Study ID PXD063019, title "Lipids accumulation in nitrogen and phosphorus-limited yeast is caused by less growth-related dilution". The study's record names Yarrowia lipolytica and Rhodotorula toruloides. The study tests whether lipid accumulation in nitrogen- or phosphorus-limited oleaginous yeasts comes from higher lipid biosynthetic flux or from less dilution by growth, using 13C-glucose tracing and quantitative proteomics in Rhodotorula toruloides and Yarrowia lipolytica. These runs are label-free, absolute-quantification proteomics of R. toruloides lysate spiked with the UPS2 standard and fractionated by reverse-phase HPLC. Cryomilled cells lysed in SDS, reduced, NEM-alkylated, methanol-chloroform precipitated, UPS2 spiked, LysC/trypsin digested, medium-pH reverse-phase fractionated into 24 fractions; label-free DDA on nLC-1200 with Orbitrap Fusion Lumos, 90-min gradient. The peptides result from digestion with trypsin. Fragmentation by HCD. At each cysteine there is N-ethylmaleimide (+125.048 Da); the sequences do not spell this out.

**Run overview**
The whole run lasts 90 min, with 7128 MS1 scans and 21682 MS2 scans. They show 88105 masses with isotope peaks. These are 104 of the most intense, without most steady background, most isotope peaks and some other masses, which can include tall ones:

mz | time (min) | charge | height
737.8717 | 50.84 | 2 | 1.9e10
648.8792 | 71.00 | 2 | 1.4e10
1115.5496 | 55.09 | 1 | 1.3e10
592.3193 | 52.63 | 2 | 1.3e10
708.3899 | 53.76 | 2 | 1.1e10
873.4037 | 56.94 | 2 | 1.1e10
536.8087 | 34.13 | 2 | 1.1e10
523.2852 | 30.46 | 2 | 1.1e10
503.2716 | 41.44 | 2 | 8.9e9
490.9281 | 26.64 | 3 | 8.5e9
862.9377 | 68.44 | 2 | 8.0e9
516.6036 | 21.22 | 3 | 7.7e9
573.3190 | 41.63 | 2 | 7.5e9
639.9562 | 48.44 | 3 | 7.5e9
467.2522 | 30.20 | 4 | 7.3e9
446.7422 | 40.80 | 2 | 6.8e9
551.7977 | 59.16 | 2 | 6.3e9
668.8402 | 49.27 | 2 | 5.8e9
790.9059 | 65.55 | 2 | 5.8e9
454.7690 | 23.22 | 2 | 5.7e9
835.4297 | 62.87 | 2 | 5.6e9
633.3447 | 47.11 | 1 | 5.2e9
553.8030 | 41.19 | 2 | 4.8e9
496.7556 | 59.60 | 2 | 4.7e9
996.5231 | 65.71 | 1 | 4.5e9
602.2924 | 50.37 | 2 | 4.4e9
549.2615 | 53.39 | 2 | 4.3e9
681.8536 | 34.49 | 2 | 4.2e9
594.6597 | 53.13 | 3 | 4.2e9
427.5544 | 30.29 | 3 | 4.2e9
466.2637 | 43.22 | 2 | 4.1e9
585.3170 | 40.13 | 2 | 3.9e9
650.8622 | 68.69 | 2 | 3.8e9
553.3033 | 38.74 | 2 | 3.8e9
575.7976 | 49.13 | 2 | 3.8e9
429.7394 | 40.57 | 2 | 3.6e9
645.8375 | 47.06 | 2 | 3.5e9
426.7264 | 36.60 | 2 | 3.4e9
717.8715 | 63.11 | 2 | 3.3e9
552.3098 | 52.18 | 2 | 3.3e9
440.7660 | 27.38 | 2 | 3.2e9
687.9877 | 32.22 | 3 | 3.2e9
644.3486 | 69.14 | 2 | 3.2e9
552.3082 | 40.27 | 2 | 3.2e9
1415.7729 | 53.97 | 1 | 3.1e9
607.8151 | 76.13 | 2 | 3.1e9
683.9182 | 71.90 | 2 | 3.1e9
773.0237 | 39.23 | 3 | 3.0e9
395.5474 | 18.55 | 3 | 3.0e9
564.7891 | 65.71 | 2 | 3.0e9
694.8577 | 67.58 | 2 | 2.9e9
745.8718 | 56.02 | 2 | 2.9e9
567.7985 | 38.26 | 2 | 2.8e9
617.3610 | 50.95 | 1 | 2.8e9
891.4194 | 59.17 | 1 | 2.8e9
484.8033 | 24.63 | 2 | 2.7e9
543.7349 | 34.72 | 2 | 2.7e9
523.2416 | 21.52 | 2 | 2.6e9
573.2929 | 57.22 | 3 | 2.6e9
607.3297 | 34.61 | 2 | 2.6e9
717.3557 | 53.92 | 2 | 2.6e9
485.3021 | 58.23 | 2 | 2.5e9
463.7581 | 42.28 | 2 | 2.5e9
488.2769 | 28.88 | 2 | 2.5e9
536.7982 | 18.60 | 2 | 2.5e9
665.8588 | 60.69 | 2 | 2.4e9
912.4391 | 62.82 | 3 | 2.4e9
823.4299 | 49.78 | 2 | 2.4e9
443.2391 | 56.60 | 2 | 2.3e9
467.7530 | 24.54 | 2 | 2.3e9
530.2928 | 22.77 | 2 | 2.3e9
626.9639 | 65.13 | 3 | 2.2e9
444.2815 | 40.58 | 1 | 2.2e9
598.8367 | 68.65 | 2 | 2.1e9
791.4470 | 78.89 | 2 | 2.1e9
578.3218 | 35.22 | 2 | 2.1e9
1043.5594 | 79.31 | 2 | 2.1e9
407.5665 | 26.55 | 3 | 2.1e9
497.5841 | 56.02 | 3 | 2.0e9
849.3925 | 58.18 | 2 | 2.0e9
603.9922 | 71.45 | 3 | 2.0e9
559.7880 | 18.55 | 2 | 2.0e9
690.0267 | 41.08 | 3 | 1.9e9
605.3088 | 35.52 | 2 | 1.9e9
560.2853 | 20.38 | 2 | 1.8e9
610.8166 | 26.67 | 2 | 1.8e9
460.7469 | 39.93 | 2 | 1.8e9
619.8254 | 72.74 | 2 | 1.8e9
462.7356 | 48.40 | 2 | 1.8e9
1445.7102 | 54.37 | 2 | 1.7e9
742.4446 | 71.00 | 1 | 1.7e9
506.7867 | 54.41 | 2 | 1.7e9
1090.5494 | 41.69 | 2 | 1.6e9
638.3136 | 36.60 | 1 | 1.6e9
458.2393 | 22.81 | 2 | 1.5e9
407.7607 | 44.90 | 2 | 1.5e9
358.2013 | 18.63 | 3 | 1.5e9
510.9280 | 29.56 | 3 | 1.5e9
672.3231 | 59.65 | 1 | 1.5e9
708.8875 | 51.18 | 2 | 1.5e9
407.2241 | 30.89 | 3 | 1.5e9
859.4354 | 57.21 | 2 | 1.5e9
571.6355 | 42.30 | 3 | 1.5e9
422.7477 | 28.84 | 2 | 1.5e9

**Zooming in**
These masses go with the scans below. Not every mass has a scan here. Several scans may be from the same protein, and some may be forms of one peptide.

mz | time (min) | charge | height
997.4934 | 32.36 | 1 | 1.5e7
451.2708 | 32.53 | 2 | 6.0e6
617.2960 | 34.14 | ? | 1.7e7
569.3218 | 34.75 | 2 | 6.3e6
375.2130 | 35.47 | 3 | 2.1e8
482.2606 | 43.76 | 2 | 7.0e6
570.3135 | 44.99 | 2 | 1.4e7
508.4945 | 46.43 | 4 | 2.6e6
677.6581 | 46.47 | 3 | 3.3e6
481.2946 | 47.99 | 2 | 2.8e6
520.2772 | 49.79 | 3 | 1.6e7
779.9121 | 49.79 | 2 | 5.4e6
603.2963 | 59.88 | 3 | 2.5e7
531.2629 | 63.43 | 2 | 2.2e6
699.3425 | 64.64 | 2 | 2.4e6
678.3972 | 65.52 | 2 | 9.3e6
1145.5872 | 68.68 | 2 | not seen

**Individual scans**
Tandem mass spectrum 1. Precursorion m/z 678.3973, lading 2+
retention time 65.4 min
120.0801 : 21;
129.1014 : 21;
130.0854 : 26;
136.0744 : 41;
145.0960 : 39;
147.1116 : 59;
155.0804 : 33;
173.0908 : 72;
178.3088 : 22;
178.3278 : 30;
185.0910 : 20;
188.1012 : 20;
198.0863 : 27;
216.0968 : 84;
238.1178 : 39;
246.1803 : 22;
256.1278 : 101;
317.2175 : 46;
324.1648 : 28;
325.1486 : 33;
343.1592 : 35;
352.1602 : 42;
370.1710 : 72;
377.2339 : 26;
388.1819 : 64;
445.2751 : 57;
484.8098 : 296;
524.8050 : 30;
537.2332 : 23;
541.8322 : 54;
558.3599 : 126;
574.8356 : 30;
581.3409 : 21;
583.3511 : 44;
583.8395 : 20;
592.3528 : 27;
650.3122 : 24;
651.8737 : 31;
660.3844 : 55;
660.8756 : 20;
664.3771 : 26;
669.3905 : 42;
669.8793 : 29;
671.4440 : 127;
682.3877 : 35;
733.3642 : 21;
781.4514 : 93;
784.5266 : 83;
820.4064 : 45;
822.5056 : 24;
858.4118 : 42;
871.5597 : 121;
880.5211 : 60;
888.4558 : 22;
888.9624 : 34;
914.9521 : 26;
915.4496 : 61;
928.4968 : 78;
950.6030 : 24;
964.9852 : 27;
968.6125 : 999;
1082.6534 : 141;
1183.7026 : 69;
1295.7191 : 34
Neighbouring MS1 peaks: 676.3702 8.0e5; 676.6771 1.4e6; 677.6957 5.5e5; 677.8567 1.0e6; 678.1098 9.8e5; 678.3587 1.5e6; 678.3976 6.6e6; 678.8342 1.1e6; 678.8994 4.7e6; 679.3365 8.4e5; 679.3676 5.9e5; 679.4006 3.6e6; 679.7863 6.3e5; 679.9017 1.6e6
Possible sequences:
* ATTNPSLILQAVK (confident)
Labelled peaks: 129.10 is y1-H2O, 130.09 is y1-NH3, 145.10 is a2, 147.11 is y1, 155.08 is b2-H2O, 173.09 is b2, 185.09 is int. PS, 188.10 is int. TN-CO, 198.09 is int. TN-H2O, 216.10 is int. TN, 246.18 is y2, 256.13 is b3-H2O, 317.22 is y3, 370.17 is b4-H2O, 388.18 is b4, 445.28 is y4, 484.81 is y9++, 541.83 is y10++, 558.36 is y5, 583.35 is y11-H2O++, 583.84 is y11-NH3++, 592.35 is y11++, 669.39 is precursor-H2O++, 669.88 is precursor-NH3++, 671.44 is y6, 784.53 is y7, 871.56 is y8, 950.60 is y9-H2O, 968.61 is y9, 1082.65 is y10, 1183.70 is y11

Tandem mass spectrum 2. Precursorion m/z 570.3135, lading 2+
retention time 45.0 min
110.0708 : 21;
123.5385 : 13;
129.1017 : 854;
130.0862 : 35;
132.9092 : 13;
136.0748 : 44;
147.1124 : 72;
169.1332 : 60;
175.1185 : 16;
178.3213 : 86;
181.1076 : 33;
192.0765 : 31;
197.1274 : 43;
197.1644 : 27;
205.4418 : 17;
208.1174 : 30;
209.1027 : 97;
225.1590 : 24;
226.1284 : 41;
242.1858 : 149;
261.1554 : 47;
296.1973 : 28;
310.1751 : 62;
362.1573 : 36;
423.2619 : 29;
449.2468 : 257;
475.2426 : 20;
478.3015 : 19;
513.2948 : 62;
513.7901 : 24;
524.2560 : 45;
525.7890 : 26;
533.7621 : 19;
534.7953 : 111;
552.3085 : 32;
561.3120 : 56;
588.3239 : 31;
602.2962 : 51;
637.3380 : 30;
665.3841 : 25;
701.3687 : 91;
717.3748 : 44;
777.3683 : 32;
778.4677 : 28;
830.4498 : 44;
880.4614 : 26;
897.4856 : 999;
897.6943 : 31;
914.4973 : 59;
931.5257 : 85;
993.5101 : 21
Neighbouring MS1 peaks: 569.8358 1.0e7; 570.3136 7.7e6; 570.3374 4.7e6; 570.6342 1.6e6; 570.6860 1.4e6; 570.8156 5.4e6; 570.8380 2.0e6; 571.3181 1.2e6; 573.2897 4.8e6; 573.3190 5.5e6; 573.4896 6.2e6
Possible sequences:
* AHH[Oxidation]LIELYK (fairly confident)
Labelled peaks: 110.07 is immonium H, 129.10 is y1-H2O, 130.09 is y1-NH3, 136.07 is immonium Y, 147.11 is y1, 181.11 is a2, 209.10 is b2, 310.18 is y2, 362.16 is b3, 423.26 is y3, 475.24 is b4, 525.79 is y8-H2O++, 534.80 is y8++, 552.31 is y4, 561.31 is precursor-H2O++, 588.32 is b5, 665.38 is y5, 717.37 is b6, 778.47 is y6, 830.45 is b7, 914.50 is y7-NH3, 931.53 is y7, 993.51 is b8

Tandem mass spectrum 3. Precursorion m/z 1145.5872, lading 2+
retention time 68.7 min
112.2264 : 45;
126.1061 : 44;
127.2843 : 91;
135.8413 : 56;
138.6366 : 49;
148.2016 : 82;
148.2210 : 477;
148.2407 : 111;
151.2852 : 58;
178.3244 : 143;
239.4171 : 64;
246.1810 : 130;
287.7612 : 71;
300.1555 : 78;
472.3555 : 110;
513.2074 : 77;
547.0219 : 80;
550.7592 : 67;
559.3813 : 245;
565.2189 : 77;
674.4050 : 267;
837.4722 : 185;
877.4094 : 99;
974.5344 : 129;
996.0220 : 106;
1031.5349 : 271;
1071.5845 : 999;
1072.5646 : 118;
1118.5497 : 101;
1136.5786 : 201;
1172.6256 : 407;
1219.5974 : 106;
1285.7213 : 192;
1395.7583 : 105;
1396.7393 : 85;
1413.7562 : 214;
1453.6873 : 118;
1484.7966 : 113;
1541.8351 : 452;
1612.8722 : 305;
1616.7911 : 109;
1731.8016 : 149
Possible sequences:
* LDASSGFAGAQITPHYDSLLVK (confident)
Labelled peaks: 246.18 is y2, 300.16 is b3, 472.36 is y4, 513.21 is int. PHYD, 559.38 is y5, 674.41 is y6, 837.47 is y7, 877.41 is b10, 974.53 is y8, 996.02 is y19++, 1031.53 is y20++, 1071.58 is y9, 1118.55 is b12, 1136.58 is precursor-H2O++, 1172.63 is y10, 1219.60 is b13, 1285.72 is y11, 1395.76 is y12-H2O, 1396.74 is y12-NH3, 1413.76 is y12, 1453.69 is b15, 1484.80 is y13, 1541.84 is y14, 1612.87 is y15, 1616.79 is b16, 1731.80 is b17

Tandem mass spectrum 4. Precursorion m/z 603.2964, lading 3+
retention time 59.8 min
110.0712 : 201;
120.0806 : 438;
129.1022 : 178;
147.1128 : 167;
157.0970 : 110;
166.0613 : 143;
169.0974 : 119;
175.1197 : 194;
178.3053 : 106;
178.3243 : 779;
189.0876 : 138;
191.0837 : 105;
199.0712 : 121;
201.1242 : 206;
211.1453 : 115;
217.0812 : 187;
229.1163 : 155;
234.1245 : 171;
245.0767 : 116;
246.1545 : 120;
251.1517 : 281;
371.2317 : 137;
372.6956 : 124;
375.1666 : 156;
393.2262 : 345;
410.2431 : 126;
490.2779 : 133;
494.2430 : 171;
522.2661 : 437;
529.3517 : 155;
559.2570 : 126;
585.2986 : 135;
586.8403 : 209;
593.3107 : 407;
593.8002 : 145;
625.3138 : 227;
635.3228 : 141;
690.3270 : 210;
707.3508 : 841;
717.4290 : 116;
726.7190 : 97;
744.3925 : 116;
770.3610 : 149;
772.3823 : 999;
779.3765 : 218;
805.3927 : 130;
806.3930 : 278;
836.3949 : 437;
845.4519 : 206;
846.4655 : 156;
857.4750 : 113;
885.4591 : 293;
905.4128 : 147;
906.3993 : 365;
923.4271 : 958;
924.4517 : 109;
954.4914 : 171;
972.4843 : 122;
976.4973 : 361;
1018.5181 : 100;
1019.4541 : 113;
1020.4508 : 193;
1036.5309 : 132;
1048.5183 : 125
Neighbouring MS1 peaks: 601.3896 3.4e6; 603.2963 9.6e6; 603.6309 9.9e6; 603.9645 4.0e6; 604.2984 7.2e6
Possible sequences:
* IHPGYGFLSENAEFAR (confident)
Labelled peaks: 110.07 is immonium H, 120.08 is immonium F, 175.12 is y1, 189.09 is int. SE-CO, 199.07 is int. SE-H2O, 201.12 is int. LS, 217.08 is int. SE, 246.15 is y2, 251.15 is b2, 375.17 is int. PGYG, 393.23 is y3, 522.27 is y4, 593.31 is y5, 625.31 is b6, 635.32 is int. PGYGFL, 690.33 is y6-NH3, 707.35 is y6, 772.38 is b7, 779.38 is y14++, 836.39 is y7, 857.48 is a8, 885.46 is b8, 905.41 is y8-H2O, 906.40 is y8-NH3, 923.43 is y8, 954.49 is b9-H2O

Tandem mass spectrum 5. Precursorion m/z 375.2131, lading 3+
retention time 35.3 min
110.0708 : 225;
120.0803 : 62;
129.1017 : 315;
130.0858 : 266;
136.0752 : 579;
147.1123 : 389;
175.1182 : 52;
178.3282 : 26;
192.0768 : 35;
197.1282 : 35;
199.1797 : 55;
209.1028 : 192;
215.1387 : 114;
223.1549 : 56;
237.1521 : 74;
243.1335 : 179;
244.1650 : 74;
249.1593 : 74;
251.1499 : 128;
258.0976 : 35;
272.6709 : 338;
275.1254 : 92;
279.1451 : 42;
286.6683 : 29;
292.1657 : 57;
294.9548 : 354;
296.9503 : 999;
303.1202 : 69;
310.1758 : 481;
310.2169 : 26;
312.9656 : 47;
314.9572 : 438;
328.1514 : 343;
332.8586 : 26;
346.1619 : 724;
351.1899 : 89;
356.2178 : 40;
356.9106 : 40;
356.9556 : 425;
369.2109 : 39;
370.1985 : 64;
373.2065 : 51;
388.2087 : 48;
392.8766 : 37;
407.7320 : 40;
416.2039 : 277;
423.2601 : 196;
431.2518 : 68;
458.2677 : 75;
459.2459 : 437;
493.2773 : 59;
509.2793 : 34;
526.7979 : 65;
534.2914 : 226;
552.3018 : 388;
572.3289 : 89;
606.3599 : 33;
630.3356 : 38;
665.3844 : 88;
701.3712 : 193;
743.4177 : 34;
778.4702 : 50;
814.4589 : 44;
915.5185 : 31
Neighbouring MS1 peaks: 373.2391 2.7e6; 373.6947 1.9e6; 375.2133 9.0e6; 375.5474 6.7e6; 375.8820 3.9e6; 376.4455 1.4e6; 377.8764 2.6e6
Against scan 2, this peptide measures about 15.99 Da lighter. The peaks in common include scan 2's b2, y1, y2, y3, y4, y5 and y6. Moved by the same mass: that scan's b3 to 346.16, b4 to 459.25, b5 to 572.33, b6 to 701.37, b7 to 814.46.
Possible sequences:
* AHHLIELYK (confident)
Labelled peaks: 110.07 is immonium H, 129.10 is y1-H2O, 130.09 is y1-NH3, 136.08 is immonium Y, 147.11 is y1, 209.10 is b2, 215.14 is int. IE-CO, 223.15 is int. HL-CO, 243.13 is int. IE, 251.15 is int. HL, 275.13 is int. HH, 286.67 is b5++, 292.17 is y2-H2O, 310.18 is y2, 328.15 is b3-H2O, 346.16 is b3, 351.19 is b6++, 356.22 is int. LIE, 369.21 is precursor-H2O+++, 388.21 is int. HHL, 407.73 is b7++, 423.26 is y3, 431.25 is a4, 458.27 is y7++, 459.25 is b4, 493.28 is int. HLIE, 526.80 is y8++, 534.29 is y4-H2O, 552.30 is y4, 572.33 is b5, 665.38 is y5, 701.37 is b6, 778.47 is y6, 814.46 is b7

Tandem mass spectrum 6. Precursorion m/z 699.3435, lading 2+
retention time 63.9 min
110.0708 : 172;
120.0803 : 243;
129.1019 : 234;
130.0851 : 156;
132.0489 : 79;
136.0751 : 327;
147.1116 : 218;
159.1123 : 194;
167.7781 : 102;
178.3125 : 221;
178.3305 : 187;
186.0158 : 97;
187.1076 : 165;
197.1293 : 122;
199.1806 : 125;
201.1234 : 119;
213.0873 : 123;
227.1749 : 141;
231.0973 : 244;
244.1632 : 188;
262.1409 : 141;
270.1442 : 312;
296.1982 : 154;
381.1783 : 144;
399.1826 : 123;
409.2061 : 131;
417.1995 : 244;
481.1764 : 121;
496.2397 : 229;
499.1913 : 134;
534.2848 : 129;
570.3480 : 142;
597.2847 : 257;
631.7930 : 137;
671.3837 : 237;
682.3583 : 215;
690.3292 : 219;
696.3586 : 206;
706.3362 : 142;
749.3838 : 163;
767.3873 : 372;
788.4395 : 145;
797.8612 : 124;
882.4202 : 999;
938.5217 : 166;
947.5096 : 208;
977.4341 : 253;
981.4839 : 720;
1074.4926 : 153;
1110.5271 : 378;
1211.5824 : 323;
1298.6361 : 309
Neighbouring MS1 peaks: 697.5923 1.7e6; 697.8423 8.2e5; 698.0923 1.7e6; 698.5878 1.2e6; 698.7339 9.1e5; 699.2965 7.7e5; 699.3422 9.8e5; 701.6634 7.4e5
Possible sequences:
* VSTEVDASLSFDK (confident)
Labelled peaks: 120.08 is immonium F, 129.10 is y1-H2O, 130.09 is y1-NH3, 147.11 is y1, 159.11 is a2, 187.11 is b2, 201.12 is int. SL, 213.09 is int. TE-H2O, 231.10 is int. TE, 262.14 is y2, 270.14 is b3-H2O, 399.18 is b4-H2O, 409.21 is y3, 417.20 is b4, 496.24 is y4, 597.28 is y11-H2O++, 690.33 is precursor-H2O++, 696.36 is y6, 749.38 is y7-H2O, 767.39 is y7, 882.42 is y8, 981.48 is y9, 1110.53 is y10, 1211.58 is y11, 1298.64 is y12

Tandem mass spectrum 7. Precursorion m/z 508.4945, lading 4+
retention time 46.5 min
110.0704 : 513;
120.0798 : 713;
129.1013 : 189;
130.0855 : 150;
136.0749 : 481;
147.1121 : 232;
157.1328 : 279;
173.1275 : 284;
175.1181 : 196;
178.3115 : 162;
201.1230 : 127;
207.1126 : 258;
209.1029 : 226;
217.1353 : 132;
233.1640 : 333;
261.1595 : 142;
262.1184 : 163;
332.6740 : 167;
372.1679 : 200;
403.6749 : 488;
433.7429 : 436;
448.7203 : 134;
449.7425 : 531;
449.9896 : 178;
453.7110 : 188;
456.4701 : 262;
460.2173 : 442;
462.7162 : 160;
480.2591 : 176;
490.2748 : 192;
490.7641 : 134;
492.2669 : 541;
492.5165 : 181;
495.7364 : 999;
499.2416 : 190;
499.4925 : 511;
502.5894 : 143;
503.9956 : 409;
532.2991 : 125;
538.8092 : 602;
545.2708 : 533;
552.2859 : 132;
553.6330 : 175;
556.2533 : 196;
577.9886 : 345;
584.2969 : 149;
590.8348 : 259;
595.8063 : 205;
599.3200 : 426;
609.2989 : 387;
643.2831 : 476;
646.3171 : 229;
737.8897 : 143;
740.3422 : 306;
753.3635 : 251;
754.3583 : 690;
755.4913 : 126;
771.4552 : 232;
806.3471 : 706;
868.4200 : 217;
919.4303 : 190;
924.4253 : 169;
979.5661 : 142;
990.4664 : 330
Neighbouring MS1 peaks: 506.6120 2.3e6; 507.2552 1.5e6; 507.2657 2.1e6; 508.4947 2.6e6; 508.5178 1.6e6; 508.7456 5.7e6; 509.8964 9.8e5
Possible sequences:
* TAHELGMTTVAIYSHEDR (confident)
Labelled peaks: 110.07 is immonium H, 136.07 is immonium Y, 175.12 is y1, 403.67 is y6++, 460.22 is y7++, 462.72 is b9-H2O++, 495.74 is y8++, 504.00 is precursor-H2O++++, 545.27 is y9++, 552.29 is b5, 556.25 is y4, 609.30 is b6, 643.28 is y5, 646.32 is y11++, 740.34 is b7, 806.35 is y6, 919.43 is y7, 924.43 is b9-H2O, 990.47 is y8

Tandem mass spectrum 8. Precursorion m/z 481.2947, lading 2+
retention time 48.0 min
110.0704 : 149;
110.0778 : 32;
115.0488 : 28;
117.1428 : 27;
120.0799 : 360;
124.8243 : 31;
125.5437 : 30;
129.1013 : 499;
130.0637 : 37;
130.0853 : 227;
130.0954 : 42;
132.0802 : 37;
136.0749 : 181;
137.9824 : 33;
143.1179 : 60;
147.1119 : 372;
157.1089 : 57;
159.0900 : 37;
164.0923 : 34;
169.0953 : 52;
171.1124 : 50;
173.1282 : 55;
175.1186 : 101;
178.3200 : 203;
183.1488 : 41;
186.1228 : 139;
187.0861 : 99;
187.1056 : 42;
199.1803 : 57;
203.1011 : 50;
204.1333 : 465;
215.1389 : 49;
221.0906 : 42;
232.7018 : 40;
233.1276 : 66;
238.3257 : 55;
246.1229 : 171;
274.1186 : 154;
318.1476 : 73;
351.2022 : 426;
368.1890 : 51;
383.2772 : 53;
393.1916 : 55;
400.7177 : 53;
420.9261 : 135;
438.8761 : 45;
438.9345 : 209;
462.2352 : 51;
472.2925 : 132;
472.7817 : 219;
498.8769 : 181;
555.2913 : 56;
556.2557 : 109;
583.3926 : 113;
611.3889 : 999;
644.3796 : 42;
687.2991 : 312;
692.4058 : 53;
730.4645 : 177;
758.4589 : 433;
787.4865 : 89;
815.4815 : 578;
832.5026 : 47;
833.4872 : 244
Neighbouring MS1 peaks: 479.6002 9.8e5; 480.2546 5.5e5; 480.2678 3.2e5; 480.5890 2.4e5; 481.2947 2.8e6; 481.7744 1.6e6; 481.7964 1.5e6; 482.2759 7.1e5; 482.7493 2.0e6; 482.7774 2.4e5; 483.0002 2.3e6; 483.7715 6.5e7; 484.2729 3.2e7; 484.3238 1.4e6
Possible sequences:
* RLLVEFGK (confident)
Labelled peaks: 120.08 is immonium F, 129.10 is y1-H2O, 130.09 is y1-NH3, 147.11 is y1, 186.12 is y2-H2O, 187.11 is y2-NH3, 204.13 is y2, 351.20 is y3, 383.28 is b3, 462.24 is y4-H2O, 472.29 is precursor-H2O++, 472.78 is precursor-NH3++, 583.39 is a5, 611.39 is b5, 692.41 is y6, 730.46 is a6, 758.46 is b6, 787.49 is y7-H2O, 815.48 is b7

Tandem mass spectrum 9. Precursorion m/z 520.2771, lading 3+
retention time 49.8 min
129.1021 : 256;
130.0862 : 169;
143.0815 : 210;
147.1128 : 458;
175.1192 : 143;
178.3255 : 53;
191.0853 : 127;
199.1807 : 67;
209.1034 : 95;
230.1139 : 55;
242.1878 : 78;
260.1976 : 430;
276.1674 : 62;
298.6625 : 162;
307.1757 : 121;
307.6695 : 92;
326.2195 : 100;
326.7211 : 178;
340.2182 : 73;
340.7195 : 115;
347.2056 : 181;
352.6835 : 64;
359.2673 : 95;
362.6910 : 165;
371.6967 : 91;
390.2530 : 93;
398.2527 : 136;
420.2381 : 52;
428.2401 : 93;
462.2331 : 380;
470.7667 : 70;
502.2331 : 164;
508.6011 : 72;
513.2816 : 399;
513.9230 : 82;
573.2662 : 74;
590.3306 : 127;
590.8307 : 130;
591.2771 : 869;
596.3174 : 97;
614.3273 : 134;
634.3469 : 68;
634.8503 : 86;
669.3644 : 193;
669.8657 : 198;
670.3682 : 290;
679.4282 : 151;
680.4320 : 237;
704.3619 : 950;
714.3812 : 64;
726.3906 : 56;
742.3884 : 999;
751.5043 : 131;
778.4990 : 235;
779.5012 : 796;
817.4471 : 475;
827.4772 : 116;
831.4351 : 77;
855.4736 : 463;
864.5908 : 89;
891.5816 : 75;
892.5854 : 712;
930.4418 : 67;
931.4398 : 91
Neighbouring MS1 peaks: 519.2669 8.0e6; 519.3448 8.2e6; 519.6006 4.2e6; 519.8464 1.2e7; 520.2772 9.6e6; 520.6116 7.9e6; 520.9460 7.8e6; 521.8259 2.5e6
Possible sequences:
* RAAVDTQLLEDATR (confident)
Labelled peaks: 143.08 is int. AA, 175.12 is y1, 230.11 is int. TQ, 276.17 is y2, 298.66 is b6-H2O++, 307.67 is b6++, 347.21 is y3, 352.68 is y6++, 362.69 is b7-H2O++, 371.70 is b7++, 398.25 is b4, 428.24 is b8++, 462.23 is y4, 513.28 is b5, 573.27 is y5-H2O, 591.28 is y5, 596.32 is b6-H2O, 614.33 is b6, 704.36 is y6, 742.39 is b7, 817.45 is y7, 827.48 is a8, 855.47 is b8

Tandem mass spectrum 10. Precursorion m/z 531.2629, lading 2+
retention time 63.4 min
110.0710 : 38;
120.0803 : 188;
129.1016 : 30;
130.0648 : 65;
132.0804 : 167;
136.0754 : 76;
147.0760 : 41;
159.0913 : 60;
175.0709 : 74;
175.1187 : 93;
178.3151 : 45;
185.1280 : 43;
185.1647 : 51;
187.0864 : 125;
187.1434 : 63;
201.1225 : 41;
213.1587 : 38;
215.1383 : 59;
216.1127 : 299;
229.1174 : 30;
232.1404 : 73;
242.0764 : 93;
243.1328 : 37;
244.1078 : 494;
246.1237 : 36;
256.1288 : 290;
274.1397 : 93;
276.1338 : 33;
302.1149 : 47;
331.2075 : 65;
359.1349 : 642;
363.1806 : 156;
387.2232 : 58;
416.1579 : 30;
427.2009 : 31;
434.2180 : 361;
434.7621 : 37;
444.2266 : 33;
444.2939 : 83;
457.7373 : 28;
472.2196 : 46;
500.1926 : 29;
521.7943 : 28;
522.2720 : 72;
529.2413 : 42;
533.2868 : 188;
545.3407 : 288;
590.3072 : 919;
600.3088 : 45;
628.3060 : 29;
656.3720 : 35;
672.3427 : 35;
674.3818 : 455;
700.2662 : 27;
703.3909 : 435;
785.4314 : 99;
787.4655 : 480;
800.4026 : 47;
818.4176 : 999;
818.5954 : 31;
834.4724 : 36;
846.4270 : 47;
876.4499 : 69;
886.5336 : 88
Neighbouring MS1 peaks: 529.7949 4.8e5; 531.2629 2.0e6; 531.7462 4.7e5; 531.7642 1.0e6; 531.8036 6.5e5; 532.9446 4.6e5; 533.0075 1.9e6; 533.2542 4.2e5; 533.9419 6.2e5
Possible sequences:
* GWDLGVAGMR (confident)
Labelled peaks: 159.09 is immonium W, 175.12 is y1, 201.12 is int. DL-CO, 216.11 is a2, 229.12 is int. DL, 244.11 is b2, 302.11 is int. WD, 359.13 is b3, 363.18 is y3, 434.22 is y4, 444.23 is a4, 472.22 is b4, 529.24 is b5, 533.29 is y5, 590.31 is y6, 628.31 is b6, 703.39 is y7, 800.40 is y8-H2O, 818.42 is y8
Probable co-eluting peptide: SSVLETIVGR (2+), giving 175.07 is b2, 232.14 is y2, 274.14 is b3, 331.21 is y3, 387.22 is b4, 444.29 is y4, 545.34 is y5, 674.38 is y6, 787.47 is y7, 886.53 is y8

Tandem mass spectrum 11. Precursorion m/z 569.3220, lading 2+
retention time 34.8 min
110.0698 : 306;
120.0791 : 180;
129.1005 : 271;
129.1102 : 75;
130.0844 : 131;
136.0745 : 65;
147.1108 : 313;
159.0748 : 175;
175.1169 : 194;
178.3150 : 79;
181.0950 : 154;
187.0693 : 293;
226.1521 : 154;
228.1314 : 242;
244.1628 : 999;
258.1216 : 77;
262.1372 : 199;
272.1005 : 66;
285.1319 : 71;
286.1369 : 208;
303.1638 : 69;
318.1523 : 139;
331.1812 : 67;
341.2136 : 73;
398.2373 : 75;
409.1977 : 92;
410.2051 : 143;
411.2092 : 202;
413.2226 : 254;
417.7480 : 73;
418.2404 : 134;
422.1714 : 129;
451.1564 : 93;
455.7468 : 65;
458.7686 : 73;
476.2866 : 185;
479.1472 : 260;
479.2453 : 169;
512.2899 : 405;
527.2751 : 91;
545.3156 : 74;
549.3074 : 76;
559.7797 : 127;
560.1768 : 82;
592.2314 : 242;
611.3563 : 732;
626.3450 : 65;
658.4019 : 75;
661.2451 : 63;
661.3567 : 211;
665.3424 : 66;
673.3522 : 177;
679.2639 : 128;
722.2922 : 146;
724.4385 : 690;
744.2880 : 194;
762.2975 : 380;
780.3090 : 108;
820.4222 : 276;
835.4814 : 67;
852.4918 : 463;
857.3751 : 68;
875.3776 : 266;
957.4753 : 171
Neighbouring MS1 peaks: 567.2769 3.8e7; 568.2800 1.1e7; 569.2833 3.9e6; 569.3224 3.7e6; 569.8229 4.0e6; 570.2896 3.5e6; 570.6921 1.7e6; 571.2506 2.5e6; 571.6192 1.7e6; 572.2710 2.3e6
Possible sequences:
* GEVQLVVTHR (confident)
Labelled peaks: 110.07 is immonium H, 159.07 is a2, 175.12 is y1, 187.07 is b2, 286.14 is b3, 341.21 is int. VQL, 413.22 is y3, 417.75 is y7-H2O++, 418.24 is y7-NH3++, 476.29 is y8++, 512.29 is y4, 527.28 is b5, 611.36 is y5, 626.35 is b6, 724.44 is y6, 852.49 is y7

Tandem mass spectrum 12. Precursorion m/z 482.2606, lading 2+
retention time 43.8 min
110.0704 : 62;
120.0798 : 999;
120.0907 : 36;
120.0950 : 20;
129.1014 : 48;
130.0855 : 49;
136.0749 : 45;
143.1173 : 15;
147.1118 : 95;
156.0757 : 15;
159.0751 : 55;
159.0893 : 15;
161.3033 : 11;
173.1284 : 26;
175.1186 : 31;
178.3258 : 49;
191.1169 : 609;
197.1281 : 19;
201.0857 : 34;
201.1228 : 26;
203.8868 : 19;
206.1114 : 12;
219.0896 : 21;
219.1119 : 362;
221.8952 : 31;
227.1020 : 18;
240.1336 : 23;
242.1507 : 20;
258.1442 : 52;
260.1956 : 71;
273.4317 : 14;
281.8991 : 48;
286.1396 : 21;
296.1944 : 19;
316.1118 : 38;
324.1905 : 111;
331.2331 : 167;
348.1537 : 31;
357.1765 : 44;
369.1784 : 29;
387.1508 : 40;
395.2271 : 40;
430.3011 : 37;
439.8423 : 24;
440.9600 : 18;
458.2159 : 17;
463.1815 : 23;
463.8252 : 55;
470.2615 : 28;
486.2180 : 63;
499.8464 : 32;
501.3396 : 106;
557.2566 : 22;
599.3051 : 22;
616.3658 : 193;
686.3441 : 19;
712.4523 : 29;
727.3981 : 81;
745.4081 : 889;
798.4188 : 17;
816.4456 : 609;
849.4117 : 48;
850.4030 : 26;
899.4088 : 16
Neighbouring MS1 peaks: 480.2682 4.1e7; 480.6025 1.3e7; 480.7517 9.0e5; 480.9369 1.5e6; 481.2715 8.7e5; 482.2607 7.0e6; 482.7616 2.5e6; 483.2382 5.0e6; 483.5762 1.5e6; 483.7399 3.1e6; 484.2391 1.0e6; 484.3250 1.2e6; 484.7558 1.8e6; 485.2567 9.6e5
Possible sequences:
* FAEDAVALK (confident)
Labelled peaks: 120.08 is immonium F, 129.10 is y1-H2O, 130.09 is y1-NH3, 147.11 is y1, 191.12 is a2, 201.09 is int. AE, 219.11 is b2, 242.15 is int. AVA, 260.20 is y2, 286.14 is int. DAV, 316.11 is int. AED, 331.23 is y3, 348.15 is b3, 357.18 is int. DAVA, 387.15 is int. AEDA, 430.30 is y4, 463.18 is b4, 501.34 is y5, 616.37 is y6, 727.40 is y7-H2O, 745.41 is y7, 816.45 is y8

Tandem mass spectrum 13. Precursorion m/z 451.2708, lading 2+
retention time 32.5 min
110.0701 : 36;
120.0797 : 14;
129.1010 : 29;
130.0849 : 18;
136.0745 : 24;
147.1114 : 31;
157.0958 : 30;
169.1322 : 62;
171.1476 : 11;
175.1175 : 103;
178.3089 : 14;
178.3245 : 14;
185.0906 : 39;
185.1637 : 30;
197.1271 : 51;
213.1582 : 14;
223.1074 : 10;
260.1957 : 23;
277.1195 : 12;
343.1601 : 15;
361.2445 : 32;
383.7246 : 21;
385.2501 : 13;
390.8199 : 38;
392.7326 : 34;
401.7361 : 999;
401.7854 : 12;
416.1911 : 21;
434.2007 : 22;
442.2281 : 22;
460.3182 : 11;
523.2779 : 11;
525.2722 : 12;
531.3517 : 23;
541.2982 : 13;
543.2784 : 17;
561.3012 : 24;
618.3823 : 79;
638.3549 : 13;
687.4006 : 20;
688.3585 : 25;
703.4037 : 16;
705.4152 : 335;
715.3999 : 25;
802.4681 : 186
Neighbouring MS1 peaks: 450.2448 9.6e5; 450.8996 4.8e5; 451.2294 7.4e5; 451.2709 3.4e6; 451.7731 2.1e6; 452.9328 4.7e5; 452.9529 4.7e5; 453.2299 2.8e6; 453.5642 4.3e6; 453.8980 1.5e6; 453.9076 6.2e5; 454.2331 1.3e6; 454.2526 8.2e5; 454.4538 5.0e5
Possible sequences:
* VPSSAVTLK (confident)
Labelled peaks: 129.10 is y1-H2O, 130.08 is y1-NH3, 147.11 is y1, 157.10 is int. PS-CO, 169.13 is a2, 185.09 is int. PS, 197.13 is b2, 260.20 is y2, 343.16 is int. PSSA, 361.24 is y3, 392.73 is y8-H2O++, 401.74 is y8++, 442.23 is b5, 460.32 is y4, 523.28 is b6-H2O, 531.35 is y5, 541.30 is b6, 543.28 is int. PSSAVT, 618.38 is y6, 687.40 is y7-H2O, 705.42 is y7, 802.47 is y8

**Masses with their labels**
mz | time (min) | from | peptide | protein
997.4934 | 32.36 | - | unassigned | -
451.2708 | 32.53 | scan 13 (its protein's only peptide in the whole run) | VPSSAVTLK | BY PROTMAP: gi|472588383|gb|EMS25855.1| zinc finger, C2H2-type domain containing protein [Rhodosporidium toruloides NP11] gi|647396175|emb|CDR38198.1| RHTO0S03e05622g1_1 [Rhodosporidium toruloides] (A0A0K3C855) (rests on one peptide)
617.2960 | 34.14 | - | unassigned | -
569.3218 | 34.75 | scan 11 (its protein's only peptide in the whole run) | GEVQLVVTHR | Haloacid dehalogenase-like hydrolase domain-containing protein 2 (A0A0K3CK52) (rests on one peptide)
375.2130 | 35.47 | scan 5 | AHHLIELYK | Transaldolase (A0A0K3CNM1)
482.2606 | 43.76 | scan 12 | FAEDAVALK | Transaldolase (A0A0K3CNM1)
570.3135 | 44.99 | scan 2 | AHH[Oxidation]LIELYK | Transaldolase (A0A0K3CNM1)
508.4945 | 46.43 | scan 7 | TAHELGMTTVAIYSHEDR | Pyruvate carboxylase (A0A0K3CJJ9)
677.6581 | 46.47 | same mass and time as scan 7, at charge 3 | TAHELGMTTVAIYSHEDR | Pyruvate carboxylase (A0A0K3CJJ9)
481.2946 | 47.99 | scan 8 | RLLVEFGK | Transaldolase (A0A0K3CNM1)
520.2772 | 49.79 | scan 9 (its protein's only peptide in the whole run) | RAAVDTQLLEDATR | LSM complex subunit LSm2 (A0A0K3CCF5) (rests on one peptide)
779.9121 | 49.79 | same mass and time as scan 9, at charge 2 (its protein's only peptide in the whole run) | RAAVDTQLLEDATR | LSM complex subunit LSm2 (A0A0K3CCF5) (rests on one peptide)
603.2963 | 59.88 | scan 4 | IHPGYGFLSENAEFAR | Pyruvate carboxylase (A0A0K3CJJ9)
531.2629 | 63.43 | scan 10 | GWDLGVAGMR | FK506-binding protein (A0A0K3C9D8)
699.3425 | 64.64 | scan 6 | VSTEVDASLSFDK | Transaldolase (A0A0K3CNM1)
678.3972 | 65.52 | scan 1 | ATTNPSLILQAVK | Transaldolase (A0A0K3CNM1)
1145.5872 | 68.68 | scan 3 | LDASSGFAGAQITPHYDSLLVK | Pyruvate carboxylase (A0A0K3CJJ9)

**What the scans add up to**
- Scans 1, 2, 5, 6, 8 and 12: 5 peptides of Transaldolase (FGENESH: predicted gene_12.96, A0A0K3CNM1). These scans cover residues 1054-1066, 1098-1105, 1115-1127, 1134-1142 and 1329-1337 of its 1345 residues.
- Scans 3, 4 and 7: 3 peptides of Pyruvate carboxylase (FGENESH: predicted gene_9.320, A0A0K3CJJ9). These scans cover residues 56-73, 115-130 and 407-428 of its 1190 residues.